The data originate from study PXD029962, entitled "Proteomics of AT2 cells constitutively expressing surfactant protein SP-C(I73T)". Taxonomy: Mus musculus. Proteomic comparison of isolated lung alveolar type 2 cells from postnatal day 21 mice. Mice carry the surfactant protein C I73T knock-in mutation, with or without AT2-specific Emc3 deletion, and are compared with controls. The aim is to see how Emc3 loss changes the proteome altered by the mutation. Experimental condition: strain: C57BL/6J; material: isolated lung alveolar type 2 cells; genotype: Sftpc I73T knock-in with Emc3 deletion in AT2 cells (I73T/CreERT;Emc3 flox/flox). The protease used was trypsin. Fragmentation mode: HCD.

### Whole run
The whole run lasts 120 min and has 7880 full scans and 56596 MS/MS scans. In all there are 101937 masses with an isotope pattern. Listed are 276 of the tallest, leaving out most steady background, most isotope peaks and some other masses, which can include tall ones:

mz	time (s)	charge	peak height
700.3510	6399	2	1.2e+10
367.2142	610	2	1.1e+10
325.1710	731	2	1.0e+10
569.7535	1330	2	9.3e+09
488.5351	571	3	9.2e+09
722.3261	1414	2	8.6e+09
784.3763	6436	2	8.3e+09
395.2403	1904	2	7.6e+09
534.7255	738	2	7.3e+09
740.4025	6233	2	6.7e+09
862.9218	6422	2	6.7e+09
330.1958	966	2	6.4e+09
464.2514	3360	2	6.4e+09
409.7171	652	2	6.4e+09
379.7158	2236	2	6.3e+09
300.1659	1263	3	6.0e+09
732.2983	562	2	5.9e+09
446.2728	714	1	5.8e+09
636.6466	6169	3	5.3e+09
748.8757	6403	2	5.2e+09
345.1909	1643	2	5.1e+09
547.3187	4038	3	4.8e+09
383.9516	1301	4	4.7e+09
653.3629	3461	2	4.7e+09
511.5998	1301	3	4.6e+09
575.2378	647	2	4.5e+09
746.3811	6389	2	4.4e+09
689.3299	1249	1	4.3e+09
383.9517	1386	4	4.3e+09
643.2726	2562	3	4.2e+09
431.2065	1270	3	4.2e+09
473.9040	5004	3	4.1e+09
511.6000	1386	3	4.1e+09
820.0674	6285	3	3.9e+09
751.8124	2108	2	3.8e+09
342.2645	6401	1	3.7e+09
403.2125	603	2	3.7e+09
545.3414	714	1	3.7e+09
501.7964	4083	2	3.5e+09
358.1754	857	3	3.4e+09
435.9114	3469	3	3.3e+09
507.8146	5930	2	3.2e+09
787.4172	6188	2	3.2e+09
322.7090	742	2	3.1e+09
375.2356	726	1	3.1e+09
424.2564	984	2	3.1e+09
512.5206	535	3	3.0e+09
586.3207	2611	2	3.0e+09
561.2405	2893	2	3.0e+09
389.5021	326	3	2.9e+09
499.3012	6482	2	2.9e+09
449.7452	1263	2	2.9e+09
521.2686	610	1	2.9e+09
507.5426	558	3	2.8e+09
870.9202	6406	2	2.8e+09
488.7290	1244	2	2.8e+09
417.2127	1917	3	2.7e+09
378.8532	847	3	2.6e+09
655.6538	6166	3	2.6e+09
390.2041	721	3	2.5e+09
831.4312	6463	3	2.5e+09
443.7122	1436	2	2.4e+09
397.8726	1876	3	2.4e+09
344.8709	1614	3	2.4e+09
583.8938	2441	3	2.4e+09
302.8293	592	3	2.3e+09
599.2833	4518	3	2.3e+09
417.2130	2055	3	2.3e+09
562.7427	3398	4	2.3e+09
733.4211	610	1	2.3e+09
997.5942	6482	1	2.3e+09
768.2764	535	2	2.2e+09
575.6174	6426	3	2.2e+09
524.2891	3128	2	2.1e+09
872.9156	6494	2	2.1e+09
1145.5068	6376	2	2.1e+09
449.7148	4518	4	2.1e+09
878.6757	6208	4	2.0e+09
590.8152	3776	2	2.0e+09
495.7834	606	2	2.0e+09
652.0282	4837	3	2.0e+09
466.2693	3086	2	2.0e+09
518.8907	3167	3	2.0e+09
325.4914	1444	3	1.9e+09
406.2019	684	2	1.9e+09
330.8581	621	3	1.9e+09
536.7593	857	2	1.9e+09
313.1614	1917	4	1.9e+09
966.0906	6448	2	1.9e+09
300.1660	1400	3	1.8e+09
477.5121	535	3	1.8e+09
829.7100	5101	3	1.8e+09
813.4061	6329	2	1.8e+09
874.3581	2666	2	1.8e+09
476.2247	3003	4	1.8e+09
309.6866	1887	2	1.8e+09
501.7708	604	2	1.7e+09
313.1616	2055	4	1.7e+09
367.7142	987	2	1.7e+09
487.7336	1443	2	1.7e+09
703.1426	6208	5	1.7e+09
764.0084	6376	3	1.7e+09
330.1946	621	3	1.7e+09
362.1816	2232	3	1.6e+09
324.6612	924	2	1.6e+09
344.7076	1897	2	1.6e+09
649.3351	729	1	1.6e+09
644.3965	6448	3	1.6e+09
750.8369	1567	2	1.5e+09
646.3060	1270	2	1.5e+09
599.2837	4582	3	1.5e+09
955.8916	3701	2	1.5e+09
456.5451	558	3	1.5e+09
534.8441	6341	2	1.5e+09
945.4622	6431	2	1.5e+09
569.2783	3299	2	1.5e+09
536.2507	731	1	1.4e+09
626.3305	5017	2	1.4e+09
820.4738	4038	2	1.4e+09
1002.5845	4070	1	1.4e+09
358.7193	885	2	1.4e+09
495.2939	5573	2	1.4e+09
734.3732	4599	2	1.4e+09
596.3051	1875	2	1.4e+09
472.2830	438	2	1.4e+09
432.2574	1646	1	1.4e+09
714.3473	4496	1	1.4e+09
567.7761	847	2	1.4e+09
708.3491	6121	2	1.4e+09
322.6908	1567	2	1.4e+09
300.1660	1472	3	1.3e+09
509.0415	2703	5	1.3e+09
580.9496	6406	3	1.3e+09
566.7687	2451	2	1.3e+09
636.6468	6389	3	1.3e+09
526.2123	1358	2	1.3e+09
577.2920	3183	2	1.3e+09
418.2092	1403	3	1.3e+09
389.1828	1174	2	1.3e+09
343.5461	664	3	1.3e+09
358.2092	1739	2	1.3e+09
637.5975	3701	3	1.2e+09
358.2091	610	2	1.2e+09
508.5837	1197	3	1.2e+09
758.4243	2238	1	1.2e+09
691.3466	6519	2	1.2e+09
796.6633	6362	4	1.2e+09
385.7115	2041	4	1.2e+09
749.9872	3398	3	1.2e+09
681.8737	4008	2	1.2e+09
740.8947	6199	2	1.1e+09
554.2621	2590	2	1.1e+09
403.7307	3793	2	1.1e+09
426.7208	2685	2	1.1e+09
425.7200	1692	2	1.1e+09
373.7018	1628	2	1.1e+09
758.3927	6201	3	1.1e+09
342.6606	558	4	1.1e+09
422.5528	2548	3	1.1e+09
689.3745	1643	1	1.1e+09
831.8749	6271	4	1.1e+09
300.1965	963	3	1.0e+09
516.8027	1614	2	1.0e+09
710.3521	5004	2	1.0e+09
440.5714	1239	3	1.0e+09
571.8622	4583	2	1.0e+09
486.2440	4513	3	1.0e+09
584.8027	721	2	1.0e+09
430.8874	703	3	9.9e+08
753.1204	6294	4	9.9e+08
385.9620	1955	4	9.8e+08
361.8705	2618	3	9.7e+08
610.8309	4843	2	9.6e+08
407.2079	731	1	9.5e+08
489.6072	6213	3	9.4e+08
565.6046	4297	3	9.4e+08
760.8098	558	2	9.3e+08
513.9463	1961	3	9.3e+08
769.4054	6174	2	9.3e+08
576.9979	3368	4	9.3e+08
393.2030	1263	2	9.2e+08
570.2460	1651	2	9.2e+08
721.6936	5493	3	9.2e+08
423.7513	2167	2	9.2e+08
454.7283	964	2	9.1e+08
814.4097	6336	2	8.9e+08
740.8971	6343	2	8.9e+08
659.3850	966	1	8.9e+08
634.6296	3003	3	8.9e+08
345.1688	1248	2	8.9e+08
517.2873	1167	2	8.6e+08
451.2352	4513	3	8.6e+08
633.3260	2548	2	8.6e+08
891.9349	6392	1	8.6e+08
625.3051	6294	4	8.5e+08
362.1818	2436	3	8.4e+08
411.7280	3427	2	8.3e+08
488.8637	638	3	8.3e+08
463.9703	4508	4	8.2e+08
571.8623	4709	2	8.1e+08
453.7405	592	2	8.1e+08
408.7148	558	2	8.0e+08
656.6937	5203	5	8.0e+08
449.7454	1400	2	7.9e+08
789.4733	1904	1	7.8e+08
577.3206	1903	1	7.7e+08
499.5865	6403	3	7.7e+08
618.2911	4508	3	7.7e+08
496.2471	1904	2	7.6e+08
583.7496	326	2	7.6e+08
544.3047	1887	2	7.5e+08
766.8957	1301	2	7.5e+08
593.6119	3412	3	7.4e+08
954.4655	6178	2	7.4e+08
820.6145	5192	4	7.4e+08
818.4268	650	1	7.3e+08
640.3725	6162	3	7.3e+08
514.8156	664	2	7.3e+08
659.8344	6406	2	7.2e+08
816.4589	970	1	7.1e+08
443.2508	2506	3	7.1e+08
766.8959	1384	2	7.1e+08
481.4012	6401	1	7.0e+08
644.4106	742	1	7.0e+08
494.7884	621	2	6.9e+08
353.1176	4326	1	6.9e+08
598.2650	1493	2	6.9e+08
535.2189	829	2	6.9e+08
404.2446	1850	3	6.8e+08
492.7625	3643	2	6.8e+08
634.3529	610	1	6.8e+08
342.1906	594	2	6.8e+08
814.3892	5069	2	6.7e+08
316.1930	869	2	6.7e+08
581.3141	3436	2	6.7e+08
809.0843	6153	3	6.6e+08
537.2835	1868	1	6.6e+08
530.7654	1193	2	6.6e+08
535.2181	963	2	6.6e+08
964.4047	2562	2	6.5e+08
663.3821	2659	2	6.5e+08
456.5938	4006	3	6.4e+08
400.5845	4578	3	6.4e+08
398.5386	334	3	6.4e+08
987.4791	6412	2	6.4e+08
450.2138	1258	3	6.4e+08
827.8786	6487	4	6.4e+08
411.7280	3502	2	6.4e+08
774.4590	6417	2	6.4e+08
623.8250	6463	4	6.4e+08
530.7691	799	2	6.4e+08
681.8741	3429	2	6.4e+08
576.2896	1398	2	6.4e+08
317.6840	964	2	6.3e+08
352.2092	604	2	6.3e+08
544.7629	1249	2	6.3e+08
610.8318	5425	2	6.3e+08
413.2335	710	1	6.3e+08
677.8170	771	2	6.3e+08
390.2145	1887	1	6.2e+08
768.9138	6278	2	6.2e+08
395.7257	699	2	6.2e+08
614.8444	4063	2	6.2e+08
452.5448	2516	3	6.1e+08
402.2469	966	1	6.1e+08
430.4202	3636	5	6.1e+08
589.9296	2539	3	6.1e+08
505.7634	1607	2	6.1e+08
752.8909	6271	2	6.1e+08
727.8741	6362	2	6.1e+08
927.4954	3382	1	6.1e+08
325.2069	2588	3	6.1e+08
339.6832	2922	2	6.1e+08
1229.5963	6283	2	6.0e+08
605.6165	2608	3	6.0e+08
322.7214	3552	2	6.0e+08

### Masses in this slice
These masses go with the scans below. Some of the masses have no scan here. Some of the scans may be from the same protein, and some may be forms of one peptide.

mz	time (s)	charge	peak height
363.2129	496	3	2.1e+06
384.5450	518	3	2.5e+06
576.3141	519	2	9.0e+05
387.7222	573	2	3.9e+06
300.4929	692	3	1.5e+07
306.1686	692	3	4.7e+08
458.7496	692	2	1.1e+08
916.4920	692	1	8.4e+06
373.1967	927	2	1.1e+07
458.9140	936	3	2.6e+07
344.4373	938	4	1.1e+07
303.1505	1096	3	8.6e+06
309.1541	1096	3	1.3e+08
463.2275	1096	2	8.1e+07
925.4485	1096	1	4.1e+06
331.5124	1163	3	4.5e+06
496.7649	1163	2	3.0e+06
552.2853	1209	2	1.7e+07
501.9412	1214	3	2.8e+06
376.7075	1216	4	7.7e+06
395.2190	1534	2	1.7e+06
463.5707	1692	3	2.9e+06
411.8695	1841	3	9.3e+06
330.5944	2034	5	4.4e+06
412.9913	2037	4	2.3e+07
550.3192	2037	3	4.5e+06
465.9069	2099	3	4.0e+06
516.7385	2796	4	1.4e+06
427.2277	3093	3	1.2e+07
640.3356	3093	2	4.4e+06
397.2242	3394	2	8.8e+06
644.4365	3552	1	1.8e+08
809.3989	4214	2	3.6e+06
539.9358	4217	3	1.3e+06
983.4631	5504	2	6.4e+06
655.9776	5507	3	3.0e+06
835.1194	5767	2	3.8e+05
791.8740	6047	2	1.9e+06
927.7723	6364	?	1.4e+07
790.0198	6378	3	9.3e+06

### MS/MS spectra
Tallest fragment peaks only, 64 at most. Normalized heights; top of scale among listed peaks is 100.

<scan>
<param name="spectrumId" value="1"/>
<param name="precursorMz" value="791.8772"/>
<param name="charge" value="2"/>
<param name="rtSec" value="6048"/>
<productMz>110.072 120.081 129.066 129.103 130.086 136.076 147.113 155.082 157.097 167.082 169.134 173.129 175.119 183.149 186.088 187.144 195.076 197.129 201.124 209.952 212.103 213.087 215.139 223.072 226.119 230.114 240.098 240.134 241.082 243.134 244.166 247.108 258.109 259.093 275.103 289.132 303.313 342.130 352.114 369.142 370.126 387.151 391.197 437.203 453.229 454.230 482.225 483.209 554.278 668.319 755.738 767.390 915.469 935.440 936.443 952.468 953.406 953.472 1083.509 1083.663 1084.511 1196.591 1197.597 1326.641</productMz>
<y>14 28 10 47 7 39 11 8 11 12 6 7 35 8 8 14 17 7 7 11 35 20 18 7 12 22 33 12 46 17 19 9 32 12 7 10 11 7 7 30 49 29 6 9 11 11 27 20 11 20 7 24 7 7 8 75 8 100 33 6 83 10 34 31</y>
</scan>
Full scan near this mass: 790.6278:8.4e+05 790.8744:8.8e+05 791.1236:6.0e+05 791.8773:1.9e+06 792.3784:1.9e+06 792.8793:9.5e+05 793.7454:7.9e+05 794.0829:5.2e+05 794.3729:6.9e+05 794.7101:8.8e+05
Fragment matches: y1 (175.119); y3 (453.229); y4 (554.278); y5 (668.319); y6 (767.390); y8 (952.468); y9 (1083.509); y10 (1196.591); b2 (258.109); b3 (387.151); y2-NH3 (289.132); y8-NH3 (935.440); b2-H2O (240.098); b2-NH3 (241.082); b3-H2O (369.142); b3-NH3 (370.126); b4-H2O (482.225); b4-NH3 (483.209); a2 (230.114); internal-GQ (186.088); internal-EL-CO (215.139); internal-EL (243.134); internal-EE (259.093); imm(F) (120.081); y8-NH3 M+1 (936.443)
Peptide call: QEELMGQVNTFMR
ID confidence: very strong
Protein: Deoxyguanosine kinase, mitochondrial (Dguok, Q9QX60)

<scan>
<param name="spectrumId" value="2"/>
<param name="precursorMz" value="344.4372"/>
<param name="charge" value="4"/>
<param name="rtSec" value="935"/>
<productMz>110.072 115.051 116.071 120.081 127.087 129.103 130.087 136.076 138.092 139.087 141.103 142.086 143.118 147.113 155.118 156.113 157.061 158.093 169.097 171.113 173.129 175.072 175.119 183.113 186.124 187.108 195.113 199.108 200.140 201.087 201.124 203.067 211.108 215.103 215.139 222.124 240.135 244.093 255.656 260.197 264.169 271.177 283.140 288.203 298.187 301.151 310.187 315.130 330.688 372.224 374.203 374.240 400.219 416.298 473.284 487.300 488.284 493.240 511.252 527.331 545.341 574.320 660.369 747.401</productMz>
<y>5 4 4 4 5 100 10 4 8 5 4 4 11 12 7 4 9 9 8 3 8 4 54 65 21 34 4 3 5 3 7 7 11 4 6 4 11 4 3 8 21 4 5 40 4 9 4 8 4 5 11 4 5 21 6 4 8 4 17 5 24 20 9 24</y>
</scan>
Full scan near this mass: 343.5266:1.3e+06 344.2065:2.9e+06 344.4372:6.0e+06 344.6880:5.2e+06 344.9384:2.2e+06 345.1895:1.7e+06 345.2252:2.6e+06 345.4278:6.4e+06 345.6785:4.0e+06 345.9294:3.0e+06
Fragment matches: y1 (175.119); y2 (288.203); y3 (416.298); y4 (545.341); y5 (660.369); y5^2+ (330.688); y6 (747.401); y6^2+ (374.203); y1-NH3 (158.093); y2-NH3 (271.177); y3-NH3^2+ (200.140); y4-H2O (527.331); y4-H2O^2+ (264.169); b2-H2O (211.108); b4-NH3^2+ (199.108); b5-H2O (511.252); a2 (201.124); internal-GKD (301.151); internal-VGKD (400.219)
Peptide call: EVGKDVSDEKLR
ID confidence: very strong
Protein: Citrate synthase, mitochondrial (Cs, Q9CZU6)

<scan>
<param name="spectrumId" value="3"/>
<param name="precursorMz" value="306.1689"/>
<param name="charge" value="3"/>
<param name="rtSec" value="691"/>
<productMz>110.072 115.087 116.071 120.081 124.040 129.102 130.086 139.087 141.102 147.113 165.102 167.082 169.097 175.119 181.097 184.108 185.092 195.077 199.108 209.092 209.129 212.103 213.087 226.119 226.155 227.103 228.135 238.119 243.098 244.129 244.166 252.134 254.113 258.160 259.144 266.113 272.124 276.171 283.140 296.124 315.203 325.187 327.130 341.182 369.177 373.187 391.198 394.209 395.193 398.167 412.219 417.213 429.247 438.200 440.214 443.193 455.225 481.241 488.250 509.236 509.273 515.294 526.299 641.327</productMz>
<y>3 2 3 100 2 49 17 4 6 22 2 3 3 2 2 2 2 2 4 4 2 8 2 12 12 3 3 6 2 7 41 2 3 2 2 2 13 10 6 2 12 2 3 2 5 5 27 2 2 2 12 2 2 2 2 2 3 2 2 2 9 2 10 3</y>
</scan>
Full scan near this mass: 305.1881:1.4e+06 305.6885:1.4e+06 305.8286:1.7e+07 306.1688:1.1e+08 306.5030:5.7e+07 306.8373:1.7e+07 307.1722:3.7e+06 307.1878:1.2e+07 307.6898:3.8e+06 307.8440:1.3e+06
Fragment matches: y1 (147.113); y2 (244.166); y3 (315.203); y4 (429.247); y5 (526.299); y6 (641.327); b2 (276.171); b3 (391.198); b4 (488.250); y1-H2O (129.102); y1-NH3 (130.086); y2-H2O (226.155); y4-NH3 (412.219); y5-NH3 (509.273); b2-H2O (258.160); b2-NH3 (259.144); b3-H2O (373.187); internal-AP-CO (141.102); internal-AP (169.097); internal-PN-CO (184.108); internal-DP-CO (185.092); internal-PN (212.103); internal-DP (213.087); internal-KD (244.129); internal-PNA (283.140); internal-DPN (327.130); internal-KDP (341.182); internal-DPNA (398.167); internal-KDPN (455.225); imm(F) (120.081)
Peptide call: FKDPNAPK
ID confidence: very strong
Protein: High mobility group protein B1 (Hmgb1, P63158)

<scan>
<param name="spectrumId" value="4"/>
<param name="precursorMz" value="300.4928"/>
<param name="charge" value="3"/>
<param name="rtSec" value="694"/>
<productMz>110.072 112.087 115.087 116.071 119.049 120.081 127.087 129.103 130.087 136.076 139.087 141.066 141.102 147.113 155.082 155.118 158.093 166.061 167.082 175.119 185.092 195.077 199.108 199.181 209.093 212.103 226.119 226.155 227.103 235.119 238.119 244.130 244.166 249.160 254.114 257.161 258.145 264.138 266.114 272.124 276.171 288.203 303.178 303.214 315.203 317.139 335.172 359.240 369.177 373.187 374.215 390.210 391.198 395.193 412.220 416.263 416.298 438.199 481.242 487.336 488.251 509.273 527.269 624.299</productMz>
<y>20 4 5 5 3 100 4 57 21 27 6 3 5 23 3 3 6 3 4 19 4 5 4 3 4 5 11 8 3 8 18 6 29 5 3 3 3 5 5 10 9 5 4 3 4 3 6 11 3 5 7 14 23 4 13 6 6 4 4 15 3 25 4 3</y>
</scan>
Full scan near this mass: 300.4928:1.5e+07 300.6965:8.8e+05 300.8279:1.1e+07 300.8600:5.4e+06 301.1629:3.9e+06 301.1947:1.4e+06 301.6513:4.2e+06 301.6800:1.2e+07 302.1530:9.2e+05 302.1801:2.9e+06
Compared with scan 3, the neutral mass is about 17.03 Da lighter. Shared peaks include that scan's b2, b3, b4, y1, y2 and y3. Moved by the same mass: that scan's y4 to 412.220, y5 to 509.273, y6 to 624.299.
Fragment matches: y1 (147.113); y2 (244.166); y3 (315.203); y4 (412.220); y5 (509.273); y6 (624.299); b2 (276.171); b3 (391.198); b4 (488.251); y1-H2O (129.103); y1-NH3 (130.087); y2-H2O (226.155); y4-NH3 (395.193); b3-H2O (373.187); internal-PN[-17.0265]-CO (167.082); internal-PN[-17.0265] (195.077); internal-KD (244.130); internal-PN[-17.0265]A (266.114); internal-KDPN[-17.0265] (438.199); imm(F) (120.081)
Peptide call: FKDPN[-17.0265]APK
ID confidence: strong
Protein: High mobility group protein B1 (Hmgb1, P63158)

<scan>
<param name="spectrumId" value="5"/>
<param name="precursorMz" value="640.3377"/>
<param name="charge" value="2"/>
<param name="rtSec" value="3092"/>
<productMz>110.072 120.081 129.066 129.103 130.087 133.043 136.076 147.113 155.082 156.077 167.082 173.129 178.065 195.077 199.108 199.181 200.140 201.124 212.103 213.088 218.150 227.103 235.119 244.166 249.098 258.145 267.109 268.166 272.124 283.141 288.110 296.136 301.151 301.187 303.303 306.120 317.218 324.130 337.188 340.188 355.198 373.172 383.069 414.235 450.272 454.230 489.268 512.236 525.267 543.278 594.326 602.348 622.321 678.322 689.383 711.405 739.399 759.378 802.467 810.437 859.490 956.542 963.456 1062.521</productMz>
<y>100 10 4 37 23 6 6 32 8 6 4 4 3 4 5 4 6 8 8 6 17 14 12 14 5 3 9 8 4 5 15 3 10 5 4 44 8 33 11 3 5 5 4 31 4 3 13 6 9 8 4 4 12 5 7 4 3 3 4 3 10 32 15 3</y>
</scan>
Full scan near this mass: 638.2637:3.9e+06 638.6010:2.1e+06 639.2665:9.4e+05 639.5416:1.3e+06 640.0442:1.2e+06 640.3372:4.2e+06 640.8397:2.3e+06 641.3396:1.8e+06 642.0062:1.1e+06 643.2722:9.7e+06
Fragment matches: y1 (147.113); y2 (218.150); y3 (317.218); y5 (489.268); y6 (602.348); y7 (689.383); y8 (802.467); y9 (859.490); y10 (956.542); b3 (324.130); b7 (678.322); b10 (963.456); b11 (1062.521); y1-H2O (129.103); y1-NH3 (130.087); y2-H2O (200.140); y2-NH3 (201.124); y4-H2O (414.235); b3-H2O (306.120); a3 (296.136); internal-PG (155.082); internal-HP (235.119); internal-EH-H2O (249.098); internal-GLS (258.145); internal-EH (267.109); internal-PGL (268.166); internal-GDV (272.124); internal-PGLS (355.198); internal-SIGD (373.172); imm(H) (110.072)
Peptide call: GEHPGLSIGDVAK
ID confidence: very strong
Protein: High mobility group protein B1 (Hmgb1, P63158)

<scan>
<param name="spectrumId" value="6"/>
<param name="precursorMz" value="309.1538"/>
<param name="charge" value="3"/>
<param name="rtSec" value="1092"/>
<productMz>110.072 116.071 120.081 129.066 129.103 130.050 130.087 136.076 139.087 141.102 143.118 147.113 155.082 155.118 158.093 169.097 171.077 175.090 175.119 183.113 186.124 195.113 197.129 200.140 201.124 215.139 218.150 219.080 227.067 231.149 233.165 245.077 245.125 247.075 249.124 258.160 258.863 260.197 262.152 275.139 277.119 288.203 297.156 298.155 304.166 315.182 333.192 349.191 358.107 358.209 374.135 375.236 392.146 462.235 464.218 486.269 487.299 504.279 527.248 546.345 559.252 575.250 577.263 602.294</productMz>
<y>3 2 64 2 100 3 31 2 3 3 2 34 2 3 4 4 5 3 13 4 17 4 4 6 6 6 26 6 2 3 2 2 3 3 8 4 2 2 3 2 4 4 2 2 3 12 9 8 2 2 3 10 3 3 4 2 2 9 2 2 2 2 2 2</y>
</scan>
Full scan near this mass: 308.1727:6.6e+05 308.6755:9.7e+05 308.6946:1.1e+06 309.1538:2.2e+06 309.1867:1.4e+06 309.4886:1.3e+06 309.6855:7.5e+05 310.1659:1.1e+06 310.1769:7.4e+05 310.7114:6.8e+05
Fragment matches: y1 (147.113); y2 (218.150); y3 (349.191); y4 (464.218); b2 (186.124); b3 (333.192); b4 (462.235); b5 (577.263); y1-H2O (129.103); y1-NH3 (130.087); y2-H2O (200.140); y2-NH3 (201.124); y5-H2O (575.250); b2-NH3 (169.097); b3-H2O (315.182); b3-H2O^2+ (158.093); b5-H2O (559.252); internal-DM-CO (219.080); internal-ED-H2O (227.067); internal-ED (245.077); internal-DM (247.075); internal-FE-CO (249.124); internal-FE (277.119); internal-FED-H2O (374.135); internal-FED (392.146); imm(F) (120.081)
Peptide call: GKFEDMAK
ID confidence: very strong
Protein: High mobility group protein B1 (Hmgb1, P63158)

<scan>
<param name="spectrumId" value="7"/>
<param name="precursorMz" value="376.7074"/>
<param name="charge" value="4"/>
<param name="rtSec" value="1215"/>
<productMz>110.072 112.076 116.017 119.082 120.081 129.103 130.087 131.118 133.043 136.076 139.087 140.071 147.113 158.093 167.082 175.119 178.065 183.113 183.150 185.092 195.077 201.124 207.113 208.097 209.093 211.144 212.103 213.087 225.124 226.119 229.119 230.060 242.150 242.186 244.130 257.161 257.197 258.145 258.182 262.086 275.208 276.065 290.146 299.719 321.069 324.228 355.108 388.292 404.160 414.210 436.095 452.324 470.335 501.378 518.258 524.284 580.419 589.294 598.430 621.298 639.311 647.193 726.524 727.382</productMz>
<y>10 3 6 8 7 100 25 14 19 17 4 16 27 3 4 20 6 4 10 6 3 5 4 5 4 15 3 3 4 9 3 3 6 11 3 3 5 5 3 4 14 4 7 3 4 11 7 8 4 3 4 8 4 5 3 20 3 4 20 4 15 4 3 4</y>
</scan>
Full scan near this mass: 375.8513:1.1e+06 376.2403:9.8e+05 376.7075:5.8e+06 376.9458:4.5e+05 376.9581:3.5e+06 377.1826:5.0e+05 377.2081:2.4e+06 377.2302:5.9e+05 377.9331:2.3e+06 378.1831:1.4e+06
Fragment matches: y1 (147.113); y2 (275.208); y3 (388.292); y4 (501.378); y5 (598.430); y5^2+ (299.719); y6 (726.524); b2 (242.150); y1-H2O (129.103); y1-NH3 (130.087); y2-H2O (257.197); y2-NH3 (258.182); b2-NH3 (225.124); internal-PLL (324.228); internal-C[+57.0215]DK (404.160); internal-C[+57.0215]C[+57.0215]D (436.095); internal-KPLL (452.324); imm(C(cam)) (133.043)
Peptide call: LQTC[+57.0215]C[+57.0215]DKPLLKK
ID confidence: very strong
Protein: Albumin (Alb, P07724)

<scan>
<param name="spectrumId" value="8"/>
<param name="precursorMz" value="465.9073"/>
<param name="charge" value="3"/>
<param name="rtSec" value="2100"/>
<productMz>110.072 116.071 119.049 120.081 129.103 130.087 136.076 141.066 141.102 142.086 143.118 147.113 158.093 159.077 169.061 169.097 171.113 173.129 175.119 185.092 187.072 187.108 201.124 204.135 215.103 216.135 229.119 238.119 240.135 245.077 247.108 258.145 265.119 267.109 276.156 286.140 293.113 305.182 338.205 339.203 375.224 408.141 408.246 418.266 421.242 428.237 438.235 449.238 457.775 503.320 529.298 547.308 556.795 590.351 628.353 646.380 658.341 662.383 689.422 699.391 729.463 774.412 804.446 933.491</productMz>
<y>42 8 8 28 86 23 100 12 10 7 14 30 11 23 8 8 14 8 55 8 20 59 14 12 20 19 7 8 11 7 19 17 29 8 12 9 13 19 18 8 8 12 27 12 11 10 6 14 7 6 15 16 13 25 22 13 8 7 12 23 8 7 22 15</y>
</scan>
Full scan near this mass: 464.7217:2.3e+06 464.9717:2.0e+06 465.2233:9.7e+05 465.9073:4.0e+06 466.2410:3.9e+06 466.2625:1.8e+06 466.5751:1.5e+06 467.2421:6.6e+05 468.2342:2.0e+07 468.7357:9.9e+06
Fragment matches: y1 (147.113); y2 (276.156); y3 (375.224); y4 (503.320); y5 (590.351); y6 (689.422); y7 (804.446); y8 (933.491); b2 (171.113); y1-H2O (129.103); y1-NH3 (130.087); y2-H2O (258.145); a2 (143.118); internal-YED (408.141); imm(Y) (136.076)
Peptide call: LGEYEDVSKVEK
ID confidence: very strong
Protein: Tubulin-folding cofactor B (Tbcb, Q9D1E6)

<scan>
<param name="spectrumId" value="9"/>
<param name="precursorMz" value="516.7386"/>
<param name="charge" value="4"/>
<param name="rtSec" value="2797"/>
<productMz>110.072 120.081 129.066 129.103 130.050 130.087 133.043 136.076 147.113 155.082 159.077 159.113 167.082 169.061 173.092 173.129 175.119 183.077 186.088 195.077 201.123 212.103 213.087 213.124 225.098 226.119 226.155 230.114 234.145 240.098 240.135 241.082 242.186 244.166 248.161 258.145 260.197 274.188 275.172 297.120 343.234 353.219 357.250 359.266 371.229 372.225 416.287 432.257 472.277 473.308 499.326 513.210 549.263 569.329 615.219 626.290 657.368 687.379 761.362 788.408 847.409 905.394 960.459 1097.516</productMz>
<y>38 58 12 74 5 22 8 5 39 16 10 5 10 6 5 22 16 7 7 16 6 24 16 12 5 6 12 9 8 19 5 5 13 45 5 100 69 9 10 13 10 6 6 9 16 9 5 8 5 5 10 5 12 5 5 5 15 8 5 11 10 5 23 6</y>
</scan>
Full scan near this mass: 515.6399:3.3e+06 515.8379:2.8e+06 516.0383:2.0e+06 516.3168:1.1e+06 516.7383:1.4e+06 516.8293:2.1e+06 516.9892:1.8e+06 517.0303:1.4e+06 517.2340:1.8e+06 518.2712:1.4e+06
Fragment matches: y1 (175.119); y3 (432.257); y5 (657.368); y6 (788.408); y8 (960.459); y9 (1097.516); y9^2+ (549.263); b2-H2O (183.077); b3-H2O (297.120); a2 (173.092); imm(H) (110.072); imm(F) (120.081)
Peptide call: EANFTVSSMHGDMPQKER
ID confidence: strong
Protein: Eukaryotic initiation factor 4A-III (Eif4a3, Q91VC3)

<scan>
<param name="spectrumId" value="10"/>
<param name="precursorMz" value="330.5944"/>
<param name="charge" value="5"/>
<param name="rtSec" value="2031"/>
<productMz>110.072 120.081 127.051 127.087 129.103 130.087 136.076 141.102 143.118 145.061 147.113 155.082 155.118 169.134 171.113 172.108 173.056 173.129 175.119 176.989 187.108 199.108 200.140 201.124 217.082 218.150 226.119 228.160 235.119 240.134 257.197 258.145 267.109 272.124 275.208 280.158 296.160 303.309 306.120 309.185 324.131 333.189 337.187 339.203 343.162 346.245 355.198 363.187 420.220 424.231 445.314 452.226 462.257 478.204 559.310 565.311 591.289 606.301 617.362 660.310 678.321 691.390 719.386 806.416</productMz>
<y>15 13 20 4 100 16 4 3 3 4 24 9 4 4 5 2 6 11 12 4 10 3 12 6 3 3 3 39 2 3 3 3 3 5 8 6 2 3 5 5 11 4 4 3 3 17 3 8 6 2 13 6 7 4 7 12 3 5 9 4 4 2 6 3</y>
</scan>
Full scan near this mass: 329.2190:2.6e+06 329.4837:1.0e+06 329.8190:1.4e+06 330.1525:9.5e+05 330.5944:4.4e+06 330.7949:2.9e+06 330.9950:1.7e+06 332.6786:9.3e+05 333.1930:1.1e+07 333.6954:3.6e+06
Fragment matches: y1 (147.113); y2 (275.208); y3 (346.245); y4 (445.314); y6 (617.362); y6^2+ (309.185); b5 (565.311); b7 (719.386); y1-H2O (129.103); y1-NH3 (130.087); y2-H2O (257.197); b3-H2O^2+ (141.102); a7 (691.390); internal-GLS-H2O (240.134); internal-GLS (258.145); internal-GDV (272.124); internal-GEH-H2O (306.120); internal-GEH (324.131); internal-GDVA (343.162); internal-PGLS (355.198); internal-KGEH (452.226); imm(H) (110.072)
Peptide call: IKGEHPGLSIGDVAKK
ID confidence: strong
Protein: High mobility group protein B1 (Hmgb1, P63158)

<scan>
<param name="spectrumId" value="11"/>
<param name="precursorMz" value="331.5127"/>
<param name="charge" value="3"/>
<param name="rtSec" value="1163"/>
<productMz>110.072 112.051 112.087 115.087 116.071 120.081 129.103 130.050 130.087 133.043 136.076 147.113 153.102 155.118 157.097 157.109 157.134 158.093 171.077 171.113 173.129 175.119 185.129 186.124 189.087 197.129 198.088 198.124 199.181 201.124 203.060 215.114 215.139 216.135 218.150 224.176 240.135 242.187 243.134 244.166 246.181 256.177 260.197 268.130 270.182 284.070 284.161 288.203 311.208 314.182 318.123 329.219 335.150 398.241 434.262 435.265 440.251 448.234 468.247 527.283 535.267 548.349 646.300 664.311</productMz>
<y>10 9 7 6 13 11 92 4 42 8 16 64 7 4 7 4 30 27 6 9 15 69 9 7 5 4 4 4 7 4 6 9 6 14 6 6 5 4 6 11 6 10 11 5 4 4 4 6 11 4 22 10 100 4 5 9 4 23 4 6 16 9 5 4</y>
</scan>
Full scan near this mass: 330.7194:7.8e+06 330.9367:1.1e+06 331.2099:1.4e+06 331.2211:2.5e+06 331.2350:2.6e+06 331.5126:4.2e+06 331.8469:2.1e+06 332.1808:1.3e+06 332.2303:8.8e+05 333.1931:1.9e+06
Fragment matches: y1 (175.119); y2 (335.150); y3 (448.234); y4 (535.267); y5 (664.311); b2 (216.135); b3 (329.219); y1-H2O (157.109); y1-NH3 (158.093); y2-NH3 (318.123); y5-H2O (646.300); b2-H2O (198.124); b3-H2O (311.208); b4-H2O (440.251); b5-H2O (527.283); imm(R-NH3) (112.087); imm(C(cam)) (133.043)
Peptide call: SKLESLC[+57.0215]R
ID confidence: very strong
Protein: Alpha-taxilin (Txlna, Q6PAM1) (or a close relative)

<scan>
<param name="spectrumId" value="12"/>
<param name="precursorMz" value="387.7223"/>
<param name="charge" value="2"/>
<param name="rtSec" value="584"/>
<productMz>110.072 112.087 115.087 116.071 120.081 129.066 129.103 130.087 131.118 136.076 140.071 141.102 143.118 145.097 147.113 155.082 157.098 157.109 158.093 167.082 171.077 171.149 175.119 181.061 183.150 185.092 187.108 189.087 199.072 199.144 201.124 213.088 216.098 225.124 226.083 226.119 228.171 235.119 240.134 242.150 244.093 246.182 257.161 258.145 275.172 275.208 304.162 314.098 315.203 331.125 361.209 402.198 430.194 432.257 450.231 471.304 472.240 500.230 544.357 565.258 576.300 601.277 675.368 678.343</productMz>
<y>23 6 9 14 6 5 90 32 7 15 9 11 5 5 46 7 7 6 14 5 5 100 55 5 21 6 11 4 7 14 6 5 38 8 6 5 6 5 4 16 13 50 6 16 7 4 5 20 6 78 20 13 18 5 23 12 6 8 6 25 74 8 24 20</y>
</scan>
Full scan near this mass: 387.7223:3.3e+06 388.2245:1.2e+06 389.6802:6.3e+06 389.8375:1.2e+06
Fragment matches: y1 (147.113); y2 (246.182); y3 (361.209); y5 (576.300); y6 (675.368); b2 (199.144); y1-H2O (129.103); y1-NH3 (130.087); y2-H2O (228.171); y4-NH3 (472.240); a2 (171.149); internal-SQD (331.125); internal-VSQD (430.194)
Peptide call: VVSQDVK
ID confidence: strong
Protein: TBC1 domain family member 8B (Tbc1d8b, A3KGB4)

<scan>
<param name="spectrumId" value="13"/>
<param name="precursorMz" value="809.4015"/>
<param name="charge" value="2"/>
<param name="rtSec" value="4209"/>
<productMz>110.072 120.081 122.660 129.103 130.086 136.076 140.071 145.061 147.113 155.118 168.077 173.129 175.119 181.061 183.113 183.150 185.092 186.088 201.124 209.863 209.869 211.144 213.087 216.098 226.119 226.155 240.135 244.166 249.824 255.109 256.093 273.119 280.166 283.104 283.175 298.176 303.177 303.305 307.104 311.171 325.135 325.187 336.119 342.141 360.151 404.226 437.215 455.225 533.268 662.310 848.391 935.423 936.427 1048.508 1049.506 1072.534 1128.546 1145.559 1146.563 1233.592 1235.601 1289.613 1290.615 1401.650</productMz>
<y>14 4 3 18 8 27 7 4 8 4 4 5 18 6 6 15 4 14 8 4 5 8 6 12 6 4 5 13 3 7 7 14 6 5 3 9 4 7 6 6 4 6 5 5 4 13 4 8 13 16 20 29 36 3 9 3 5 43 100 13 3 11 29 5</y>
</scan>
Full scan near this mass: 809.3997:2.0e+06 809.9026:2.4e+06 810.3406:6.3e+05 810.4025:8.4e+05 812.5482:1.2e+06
Fragment matches: y1 (175.119); y2 (303.177); y3 (404.226); y4 (533.268); y5 (662.310); y6 (848.391); y7 (935.423); y8 (1048.508); y9 (1145.559); y11 (1289.613); b2 (201.124); b2-H2O (183.113); b3-H2O (311.171); b5-H2O (455.225); a2 (173.129); internal-SQG-H2O (255.109); internal-SQG (273.119); internal-SPL-H2O (280.166); internal-SPL (298.176); internal-SQGS (360.151)
Peptide call: LSQGSPLSWEETQR
ID confidence: very strong
Protein: Glutamate--cysteine ligase catalytic subunit (Gclc, P97494)

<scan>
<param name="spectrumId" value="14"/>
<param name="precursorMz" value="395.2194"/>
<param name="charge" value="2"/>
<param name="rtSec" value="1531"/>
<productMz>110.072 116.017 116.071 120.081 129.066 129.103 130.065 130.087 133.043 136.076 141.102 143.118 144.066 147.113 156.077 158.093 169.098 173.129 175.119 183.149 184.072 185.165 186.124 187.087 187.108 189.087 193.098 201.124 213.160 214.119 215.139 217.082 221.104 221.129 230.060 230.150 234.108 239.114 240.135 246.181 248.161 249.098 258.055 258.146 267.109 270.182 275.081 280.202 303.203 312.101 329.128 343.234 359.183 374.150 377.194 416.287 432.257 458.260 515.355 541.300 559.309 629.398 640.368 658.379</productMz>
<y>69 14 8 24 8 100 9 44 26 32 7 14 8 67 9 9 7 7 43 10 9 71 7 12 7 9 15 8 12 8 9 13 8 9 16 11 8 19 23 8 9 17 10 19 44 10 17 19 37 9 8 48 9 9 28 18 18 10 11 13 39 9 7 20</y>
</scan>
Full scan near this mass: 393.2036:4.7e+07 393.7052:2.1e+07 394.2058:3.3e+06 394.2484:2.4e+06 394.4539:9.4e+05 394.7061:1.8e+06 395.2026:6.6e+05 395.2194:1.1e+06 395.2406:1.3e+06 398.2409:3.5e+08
Fragment matches: y1 (147.113); y2 (246.181); y3 (303.203); y4 (416.287); y5 (515.355); y6 (629.398); b2 (275.081); b3 (374.150); y1-H2O (129.103); y1-NH3 (130.087); b2-NH3 (258.055); a1 (133.043); internal-VIG (270.182)
Peptide call: C[+57.0215]NVIGVK
ID confidence: very strong
Protein: Mitochondrial Rho GTPase 1 (Rhot1, Q8BG51)

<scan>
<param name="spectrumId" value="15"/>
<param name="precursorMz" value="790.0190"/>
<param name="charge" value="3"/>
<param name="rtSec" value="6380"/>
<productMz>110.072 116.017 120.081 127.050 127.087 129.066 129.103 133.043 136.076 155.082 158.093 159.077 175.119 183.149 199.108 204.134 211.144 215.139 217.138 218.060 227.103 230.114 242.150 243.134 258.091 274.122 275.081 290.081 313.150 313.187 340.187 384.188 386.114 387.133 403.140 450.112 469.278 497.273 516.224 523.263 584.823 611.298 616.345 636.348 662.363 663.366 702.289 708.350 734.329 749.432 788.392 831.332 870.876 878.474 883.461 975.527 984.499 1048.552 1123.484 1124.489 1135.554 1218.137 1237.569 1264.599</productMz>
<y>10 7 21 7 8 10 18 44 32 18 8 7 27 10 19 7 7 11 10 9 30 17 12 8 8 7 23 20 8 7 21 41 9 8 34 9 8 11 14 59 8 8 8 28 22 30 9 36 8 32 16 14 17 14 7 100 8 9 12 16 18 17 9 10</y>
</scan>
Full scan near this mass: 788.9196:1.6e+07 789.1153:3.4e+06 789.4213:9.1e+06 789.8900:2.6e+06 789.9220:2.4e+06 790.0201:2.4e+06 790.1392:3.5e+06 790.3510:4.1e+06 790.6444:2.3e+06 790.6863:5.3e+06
Fragment matches: y1 (175.119); y5 (523.263); y6 (636.348); y7 (749.432); y8 (878.474); y9 (975.527); y10 (1135.554); y11 (1264.599); b2 (275.081); b3 (403.140); b4 (516.224); b6 (702.289); b7 (831.332); y1-NH3 (158.093); b3-NH3 (386.114); a1 (133.043); internal-PE-CO (199.108); internal-EL-CO (215.139); internal-PE (227.103); internal-QI (242.150); internal-EL (243.134); internal-C[+57.0215]P (258.091); internal-LC[+57.0215] (274.122); internal-C[+57.0215]E (290.081); internal-QIA (313.187); internal-PEL (340.187); internal-EC[+57.0215]P (387.133); internal-C[+57.0215]EC[+57.0215] (450.112); imm(F) (120.081)
Peptide call: C[+57.0215]NQIADELC[+57.0215]EC[+57.0215]PELLGSGFR
ID confidence: very strong
Protein: Glutamate--cysteine ligase catalytic subunit (Gclc, P97494)

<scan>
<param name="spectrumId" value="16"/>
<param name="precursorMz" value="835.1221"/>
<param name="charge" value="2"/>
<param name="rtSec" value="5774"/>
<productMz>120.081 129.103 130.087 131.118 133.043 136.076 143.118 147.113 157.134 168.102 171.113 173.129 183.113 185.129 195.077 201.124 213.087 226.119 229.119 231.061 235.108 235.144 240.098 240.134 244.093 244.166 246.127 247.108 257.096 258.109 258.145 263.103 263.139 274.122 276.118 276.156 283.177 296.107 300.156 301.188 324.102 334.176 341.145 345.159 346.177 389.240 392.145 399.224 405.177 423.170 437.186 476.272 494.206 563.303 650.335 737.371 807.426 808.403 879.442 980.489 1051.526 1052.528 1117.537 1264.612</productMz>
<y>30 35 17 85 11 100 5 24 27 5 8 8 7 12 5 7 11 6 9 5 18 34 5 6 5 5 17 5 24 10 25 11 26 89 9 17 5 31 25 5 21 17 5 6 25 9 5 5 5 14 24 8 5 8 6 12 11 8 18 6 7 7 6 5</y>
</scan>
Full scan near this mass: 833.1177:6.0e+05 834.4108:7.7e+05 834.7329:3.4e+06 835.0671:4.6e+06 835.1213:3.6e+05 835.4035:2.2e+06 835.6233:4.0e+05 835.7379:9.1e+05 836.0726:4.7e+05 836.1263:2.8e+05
Fragment matches: no assignments
Peptide call: no peptide assigned

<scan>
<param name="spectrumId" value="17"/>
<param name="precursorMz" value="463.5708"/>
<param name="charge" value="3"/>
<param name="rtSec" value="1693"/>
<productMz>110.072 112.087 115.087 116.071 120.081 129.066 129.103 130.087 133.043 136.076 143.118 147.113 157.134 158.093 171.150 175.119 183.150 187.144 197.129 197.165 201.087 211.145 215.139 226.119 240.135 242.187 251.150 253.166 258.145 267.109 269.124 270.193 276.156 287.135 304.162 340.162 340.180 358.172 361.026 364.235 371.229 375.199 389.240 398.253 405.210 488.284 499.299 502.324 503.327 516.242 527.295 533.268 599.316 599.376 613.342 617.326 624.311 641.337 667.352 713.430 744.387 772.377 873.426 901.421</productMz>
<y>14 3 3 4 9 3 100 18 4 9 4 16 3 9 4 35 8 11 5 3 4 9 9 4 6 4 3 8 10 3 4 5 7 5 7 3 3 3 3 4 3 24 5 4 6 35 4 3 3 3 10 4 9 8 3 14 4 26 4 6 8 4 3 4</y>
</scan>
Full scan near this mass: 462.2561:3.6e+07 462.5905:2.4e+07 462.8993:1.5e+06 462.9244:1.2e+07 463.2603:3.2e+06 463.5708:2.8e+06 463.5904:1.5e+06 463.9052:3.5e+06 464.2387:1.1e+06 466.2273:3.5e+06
Fragment matches: y1 (175.119); y2 (304.162); y3 (375.199); y4 (488.284); y5 (617.326); b2 (270.193); b3 (398.253); b4 (527.295); b5 (641.337); b6 (772.377); b7 (901.421); y1-NH3 (158.093); y2-NH3 (287.135); y3-NH3 (358.172); y5-H2O (599.316); b2-NH3 (253.166); b5-NH3 (624.311); a4 (499.299); a5 (613.342); a6 (744.387); a7 (873.426); imm(R-NH3) (112.087)
Peptide call: LRQENMELAER
ID confidence: very strong
Protein: Alpha-taxilin (Txlna, Q6PAM1)

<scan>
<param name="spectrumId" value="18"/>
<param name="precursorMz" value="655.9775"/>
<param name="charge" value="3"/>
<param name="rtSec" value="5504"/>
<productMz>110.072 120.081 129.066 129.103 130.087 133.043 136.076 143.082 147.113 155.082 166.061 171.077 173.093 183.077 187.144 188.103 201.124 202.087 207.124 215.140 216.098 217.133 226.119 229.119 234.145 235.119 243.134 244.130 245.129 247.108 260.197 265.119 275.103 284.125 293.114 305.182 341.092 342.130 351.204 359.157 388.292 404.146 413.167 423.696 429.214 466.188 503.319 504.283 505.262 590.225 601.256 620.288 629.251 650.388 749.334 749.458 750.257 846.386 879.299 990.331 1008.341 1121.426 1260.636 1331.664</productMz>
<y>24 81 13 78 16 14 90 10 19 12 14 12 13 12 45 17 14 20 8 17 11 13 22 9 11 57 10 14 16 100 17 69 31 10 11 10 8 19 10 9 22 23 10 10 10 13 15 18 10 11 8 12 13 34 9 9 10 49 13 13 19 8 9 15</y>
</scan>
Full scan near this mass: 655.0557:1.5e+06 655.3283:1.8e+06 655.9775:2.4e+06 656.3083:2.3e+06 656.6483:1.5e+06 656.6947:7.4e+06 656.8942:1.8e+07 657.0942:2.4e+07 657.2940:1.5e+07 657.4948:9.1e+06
Fragment matches: y1 (147.113); y2 (234.145); y3 (305.182); y5 (505.262); y6 (620.288); y7 (749.334); y8 (846.386); y8^2+ (423.696); b2 (216.098); y1-H2O (129.103); y1-NH3 (130.087); y5-H2O^2+ (244.130); a2 (188.103); imm(F) (120.081)
Peptide call: NTPSPFVETFPEDAEASK
ID confidence: strong
Protein: Glutamate--cysteine ligase catalytic subunit (Gclc, P97494)
Probably co-isolated: EYEATLEEC[+57.0215]C[+57.0215]AKDDPHAC[+57.0215]YSTVFDKLK, 5+, precursor 656.69. Ions: y2 (260.197); b2 (293.114); y3 (388.292); y4 (503.319); y5 (650.388); y6 (749.458); y10 (1260.636); y11 (1331.664)

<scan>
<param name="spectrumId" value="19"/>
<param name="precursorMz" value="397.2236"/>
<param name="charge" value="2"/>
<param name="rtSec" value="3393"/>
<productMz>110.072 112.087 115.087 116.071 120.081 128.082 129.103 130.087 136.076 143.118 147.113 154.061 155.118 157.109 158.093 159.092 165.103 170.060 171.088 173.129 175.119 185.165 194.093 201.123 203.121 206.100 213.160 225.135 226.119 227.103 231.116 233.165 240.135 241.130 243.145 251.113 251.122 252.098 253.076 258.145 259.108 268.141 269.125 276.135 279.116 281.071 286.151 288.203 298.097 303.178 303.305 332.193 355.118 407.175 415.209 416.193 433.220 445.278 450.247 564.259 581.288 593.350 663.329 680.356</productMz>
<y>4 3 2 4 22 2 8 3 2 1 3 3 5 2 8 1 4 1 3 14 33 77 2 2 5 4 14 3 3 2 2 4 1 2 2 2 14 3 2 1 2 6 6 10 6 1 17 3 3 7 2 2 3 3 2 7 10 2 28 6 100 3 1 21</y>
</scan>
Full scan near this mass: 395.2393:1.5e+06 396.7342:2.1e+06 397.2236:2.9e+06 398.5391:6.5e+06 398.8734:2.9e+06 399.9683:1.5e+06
Fragment matches: no assignments
Peptide call: none found

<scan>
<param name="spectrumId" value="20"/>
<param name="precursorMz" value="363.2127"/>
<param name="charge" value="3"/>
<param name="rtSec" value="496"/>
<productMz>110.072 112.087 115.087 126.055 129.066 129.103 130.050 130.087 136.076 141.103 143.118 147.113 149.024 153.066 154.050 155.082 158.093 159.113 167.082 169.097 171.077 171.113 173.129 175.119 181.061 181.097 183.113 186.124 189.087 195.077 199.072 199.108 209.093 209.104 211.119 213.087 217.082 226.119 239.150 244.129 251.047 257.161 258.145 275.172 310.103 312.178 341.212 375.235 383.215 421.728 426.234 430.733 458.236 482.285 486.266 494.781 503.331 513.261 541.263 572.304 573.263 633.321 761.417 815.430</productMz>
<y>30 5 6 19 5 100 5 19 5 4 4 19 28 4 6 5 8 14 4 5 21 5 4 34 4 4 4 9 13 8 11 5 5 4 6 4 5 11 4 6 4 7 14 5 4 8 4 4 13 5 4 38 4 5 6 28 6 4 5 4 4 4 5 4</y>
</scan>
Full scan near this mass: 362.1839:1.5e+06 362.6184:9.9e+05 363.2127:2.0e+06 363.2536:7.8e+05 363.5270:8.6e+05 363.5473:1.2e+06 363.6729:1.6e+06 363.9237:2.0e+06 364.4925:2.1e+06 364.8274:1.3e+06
Fragment matches: y1 (147.113); y4 (503.331); y6 (761.417); y8^2+ (494.781); b2 (171.113); y1-H2O (129.103); y1-NH3 (130.087); y8-NH3^2+ (486.266); a2 (143.118); imm(R-NH3) (112.087)
Peptide call: VAREESLRK
ID confidence: strong
Protein: Mitochondrial dicarboxylate carrier (Slc25a10, Q9QZD8)

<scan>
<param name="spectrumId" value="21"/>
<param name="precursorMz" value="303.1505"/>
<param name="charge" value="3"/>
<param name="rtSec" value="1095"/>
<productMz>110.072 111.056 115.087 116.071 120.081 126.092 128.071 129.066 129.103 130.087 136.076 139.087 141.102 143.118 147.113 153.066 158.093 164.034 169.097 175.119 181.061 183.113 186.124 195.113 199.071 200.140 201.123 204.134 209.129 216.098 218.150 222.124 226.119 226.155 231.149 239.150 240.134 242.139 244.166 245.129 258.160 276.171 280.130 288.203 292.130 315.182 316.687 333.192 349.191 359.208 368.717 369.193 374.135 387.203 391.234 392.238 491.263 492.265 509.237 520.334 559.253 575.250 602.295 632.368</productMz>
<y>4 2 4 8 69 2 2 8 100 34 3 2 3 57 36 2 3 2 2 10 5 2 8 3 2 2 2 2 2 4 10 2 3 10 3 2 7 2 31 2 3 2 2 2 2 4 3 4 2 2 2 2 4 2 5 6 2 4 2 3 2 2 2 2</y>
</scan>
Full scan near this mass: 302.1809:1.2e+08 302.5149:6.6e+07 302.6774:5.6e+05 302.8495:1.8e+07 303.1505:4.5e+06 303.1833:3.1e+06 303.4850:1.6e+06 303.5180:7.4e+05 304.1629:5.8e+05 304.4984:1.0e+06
Against scan 6, this peptide measures about 18.01 Da lighter. The peaks in common include scan 6's b2, b3, y1, y2 and y3. Moved by the same mass: scan 6's b5 to 559.253.
Fragment matches: y1 (147.113); y2 (218.150); y3 (349.191); y5 (575.250); b2 (186.124); b3 (333.192); b5 (559.253); b5^2+ (280.130); y1-H2O (129.103); y1-NH3 (130.087); y2-H2O (200.140); y2-NH3 (201.123); b2-NH3 (169.097); b3-H2O (315.182); b3-H2O^2+ (158.093); internal-FED[-18.0106] (374.135); imm(F) (120.081)
Peptide call: GKFED[-18.0106]MAK
ID confidence: weak
Other candidates: GKFE[-18.0106]DMAK [very weak]
The peaks do not settle the modification site.
Protein: High mobility group protein B1 (Hmgb1, P63158)

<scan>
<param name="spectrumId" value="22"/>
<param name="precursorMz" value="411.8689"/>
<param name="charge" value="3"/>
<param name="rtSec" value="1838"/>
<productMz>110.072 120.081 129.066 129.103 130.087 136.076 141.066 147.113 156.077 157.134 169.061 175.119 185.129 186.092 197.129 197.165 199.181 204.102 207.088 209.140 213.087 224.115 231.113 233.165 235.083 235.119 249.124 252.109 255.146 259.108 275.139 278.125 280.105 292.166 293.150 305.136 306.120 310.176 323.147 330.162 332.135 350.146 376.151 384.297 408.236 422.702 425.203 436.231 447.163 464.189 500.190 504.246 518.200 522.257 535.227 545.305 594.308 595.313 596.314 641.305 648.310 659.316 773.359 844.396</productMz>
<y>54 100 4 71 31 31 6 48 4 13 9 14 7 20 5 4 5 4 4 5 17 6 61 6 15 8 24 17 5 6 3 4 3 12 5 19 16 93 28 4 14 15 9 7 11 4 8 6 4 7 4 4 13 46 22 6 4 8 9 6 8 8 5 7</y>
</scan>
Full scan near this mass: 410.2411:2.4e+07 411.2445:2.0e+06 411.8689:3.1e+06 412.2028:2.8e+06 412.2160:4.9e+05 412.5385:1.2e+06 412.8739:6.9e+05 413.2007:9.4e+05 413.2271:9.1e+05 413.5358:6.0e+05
Fragment matches: y1 (147.113); y2 (310.176); y3 (425.203); y4 (522.257); y5 (659.316); y5^2+ (330.162); y6 (773.359); y7 (844.396); y7^2+ (422.702); y1-H2O (129.103); y1-NH3 (130.087); y2-H2O (292.166); y2-NH3 (293.150); y3-H2O^2+ (204.102); y4-H2O (504.246); y5-H2O (641.305); b2-H2O (259.108); a2 (249.124); internal-IA-CO (157.134); internal-IA (185.129); internal-PD (213.087); internal-NH-CO (224.115); internal-HP (235.119); internal-NH (252.109); internal-ANH (323.147); internal-HPD (350.146); internal-PDY (376.151); internal-IANH (436.231); internal-NHPD (464.189); imm(H) (110.072); imm(F) (120.081); imm(Y) (136.076)
Peptide call: EFIANHPDYK
ID confidence: very strong
Protein: Glutamate--cysteine ligase catalytic subunit (Gclc, P97494)

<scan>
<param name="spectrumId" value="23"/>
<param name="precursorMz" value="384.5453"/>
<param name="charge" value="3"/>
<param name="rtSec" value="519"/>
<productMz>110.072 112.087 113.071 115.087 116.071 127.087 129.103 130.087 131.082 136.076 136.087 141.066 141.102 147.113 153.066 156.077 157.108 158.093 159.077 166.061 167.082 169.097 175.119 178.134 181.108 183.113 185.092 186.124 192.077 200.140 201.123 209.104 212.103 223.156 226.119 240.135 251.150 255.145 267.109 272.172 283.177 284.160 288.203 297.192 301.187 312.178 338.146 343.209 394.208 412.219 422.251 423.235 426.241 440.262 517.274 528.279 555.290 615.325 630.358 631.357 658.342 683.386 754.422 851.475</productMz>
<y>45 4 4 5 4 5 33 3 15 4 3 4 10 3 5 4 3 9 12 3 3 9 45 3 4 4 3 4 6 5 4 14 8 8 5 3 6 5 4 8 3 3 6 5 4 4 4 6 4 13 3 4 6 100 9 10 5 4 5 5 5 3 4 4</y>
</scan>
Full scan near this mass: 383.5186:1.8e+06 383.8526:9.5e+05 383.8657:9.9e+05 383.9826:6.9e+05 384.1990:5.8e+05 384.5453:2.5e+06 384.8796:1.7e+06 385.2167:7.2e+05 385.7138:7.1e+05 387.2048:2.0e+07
Fragment matches: y1 (175.119); y3 (343.209); y4 (440.262); y5 (555.290); y6 (683.386); y7 (754.422); y8 (851.475); y8^2+ (426.241); b2 (159.077); y1-H2O (157.108); y1-NH3 (158.093); y4-H2O (422.251); y4-NH3 (423.235); b2-H2O (141.066); b3-H2O (212.103); a2 (131.082); internal-AP-CO (141.102); internal-AP (169.097); internal-AK (200.140); internal-AAP (240.135); internal-PAK (297.192); internal-PAKD (412.219); imm(R-NH3) (112.087)
Peptide call: ASAAPAKDPPAR
ID confidence: very strong
Protein: Treacle protein (Tcof1, O08784)

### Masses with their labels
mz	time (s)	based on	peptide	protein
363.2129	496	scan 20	VAREESLRK	Slc25a10
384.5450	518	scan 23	ASAAPAKDPPAR	Tcof1
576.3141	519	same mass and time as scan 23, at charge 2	ASAAPAKDPPAR	Tcof1
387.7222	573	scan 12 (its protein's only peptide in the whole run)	VVSQDVK	Tbc1d8b (rests on one peptide)
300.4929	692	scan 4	FKDPN[-17.0265]APK	Hmgb1
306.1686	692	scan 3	FKDPNAPK	Hmgb1
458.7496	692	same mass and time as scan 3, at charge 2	FKDPNAPK	Hmgb1
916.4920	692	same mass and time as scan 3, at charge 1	FKDPNAPK	Hmgb1
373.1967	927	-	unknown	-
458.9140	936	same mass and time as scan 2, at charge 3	EVGKDVSDEKLR	Cs
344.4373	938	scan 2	EVGKDVSDEKLR	Cs
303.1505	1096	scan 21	GKFED[-18.0106]MAK (site uncertain)	Hmgb1
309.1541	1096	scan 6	GKFEDMAK	Hmgb1
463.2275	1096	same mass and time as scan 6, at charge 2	GKFEDMAK	Hmgb1
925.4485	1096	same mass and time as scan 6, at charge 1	GKFEDMAK	Hmgb1
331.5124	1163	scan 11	SKLESLC[+57.0215]R	Txlna (or a close relative)
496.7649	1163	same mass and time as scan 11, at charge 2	SKLESLC[+57.0215]R	Txlna (or a close relative)
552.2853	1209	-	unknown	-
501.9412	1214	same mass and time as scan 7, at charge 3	LQTC[+57.0215]C[+57.0215]DKPLLKK	Alb
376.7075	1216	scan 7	LQTC[+57.0215]C[+57.0215]DKPLLKK	Alb
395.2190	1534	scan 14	C[+57.0215]NVIGVK	Rhot1
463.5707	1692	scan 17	LRQENMELAER	Txlna
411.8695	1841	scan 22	EFIANHPDYK	Gclc
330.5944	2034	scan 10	IKGEHPGLSIGDVAKK	Hmgb1
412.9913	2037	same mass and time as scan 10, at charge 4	IKGEHPGLSIGDVAKK	Hmgb1
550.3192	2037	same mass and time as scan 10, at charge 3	IKGEHPGLSIGDVAKK	Hmgb1
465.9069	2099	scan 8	LGEYEDVSKVEK	Tbcb
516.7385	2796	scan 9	EANFTVSSMHGDMPQKER	Eif4a3
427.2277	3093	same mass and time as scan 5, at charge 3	GEHPGLSIGDVAK	Hmgb1
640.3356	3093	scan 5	GEHPGLSIGDVAK	Hmgb1
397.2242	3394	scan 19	unknown	-
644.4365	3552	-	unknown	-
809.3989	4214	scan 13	LSQGSPLSWEETQR	Gclc
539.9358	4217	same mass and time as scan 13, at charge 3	LSQGSPLSWEETQR	Gclc
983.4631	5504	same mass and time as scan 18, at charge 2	NTPSPFVETFPEDAEASK	Gclc
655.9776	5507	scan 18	NTPSPFVETFPEDAEASK	Gclc
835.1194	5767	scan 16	unknown	-
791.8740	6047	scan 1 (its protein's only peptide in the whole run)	QEELMGQVNTFMR	Dguok (rests on one peptide)
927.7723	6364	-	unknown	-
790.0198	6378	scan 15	C[+57.0215]NQIADELC[+57.0215]EC[+57.0215]PELLGSGFR	Gclc

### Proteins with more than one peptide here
- Scans 3, 4, 5, 6, 10 and 21: 4 peptides of High mobility group protein B1 (Hmgb1, P63158). These scans cover residues 58-65, 89-96 and 113-128 of its 215 residues.
- Scans 11 and 17: 2 peptides of Alpha-taxilin (Txlna, Q6PAM1). These scans cover residues 239-246 and 298-308 of its 554 residues. 1 of the peptides could also come from a close relative.
- Scans 13, 15, 18 and 22: 4 peptides of Glutamate--cysteine ligase catalytic subunit (Gclc, P97494). These scans cover residues 4-17, 212-229, 579-588 and 605-624 of its 637 residues.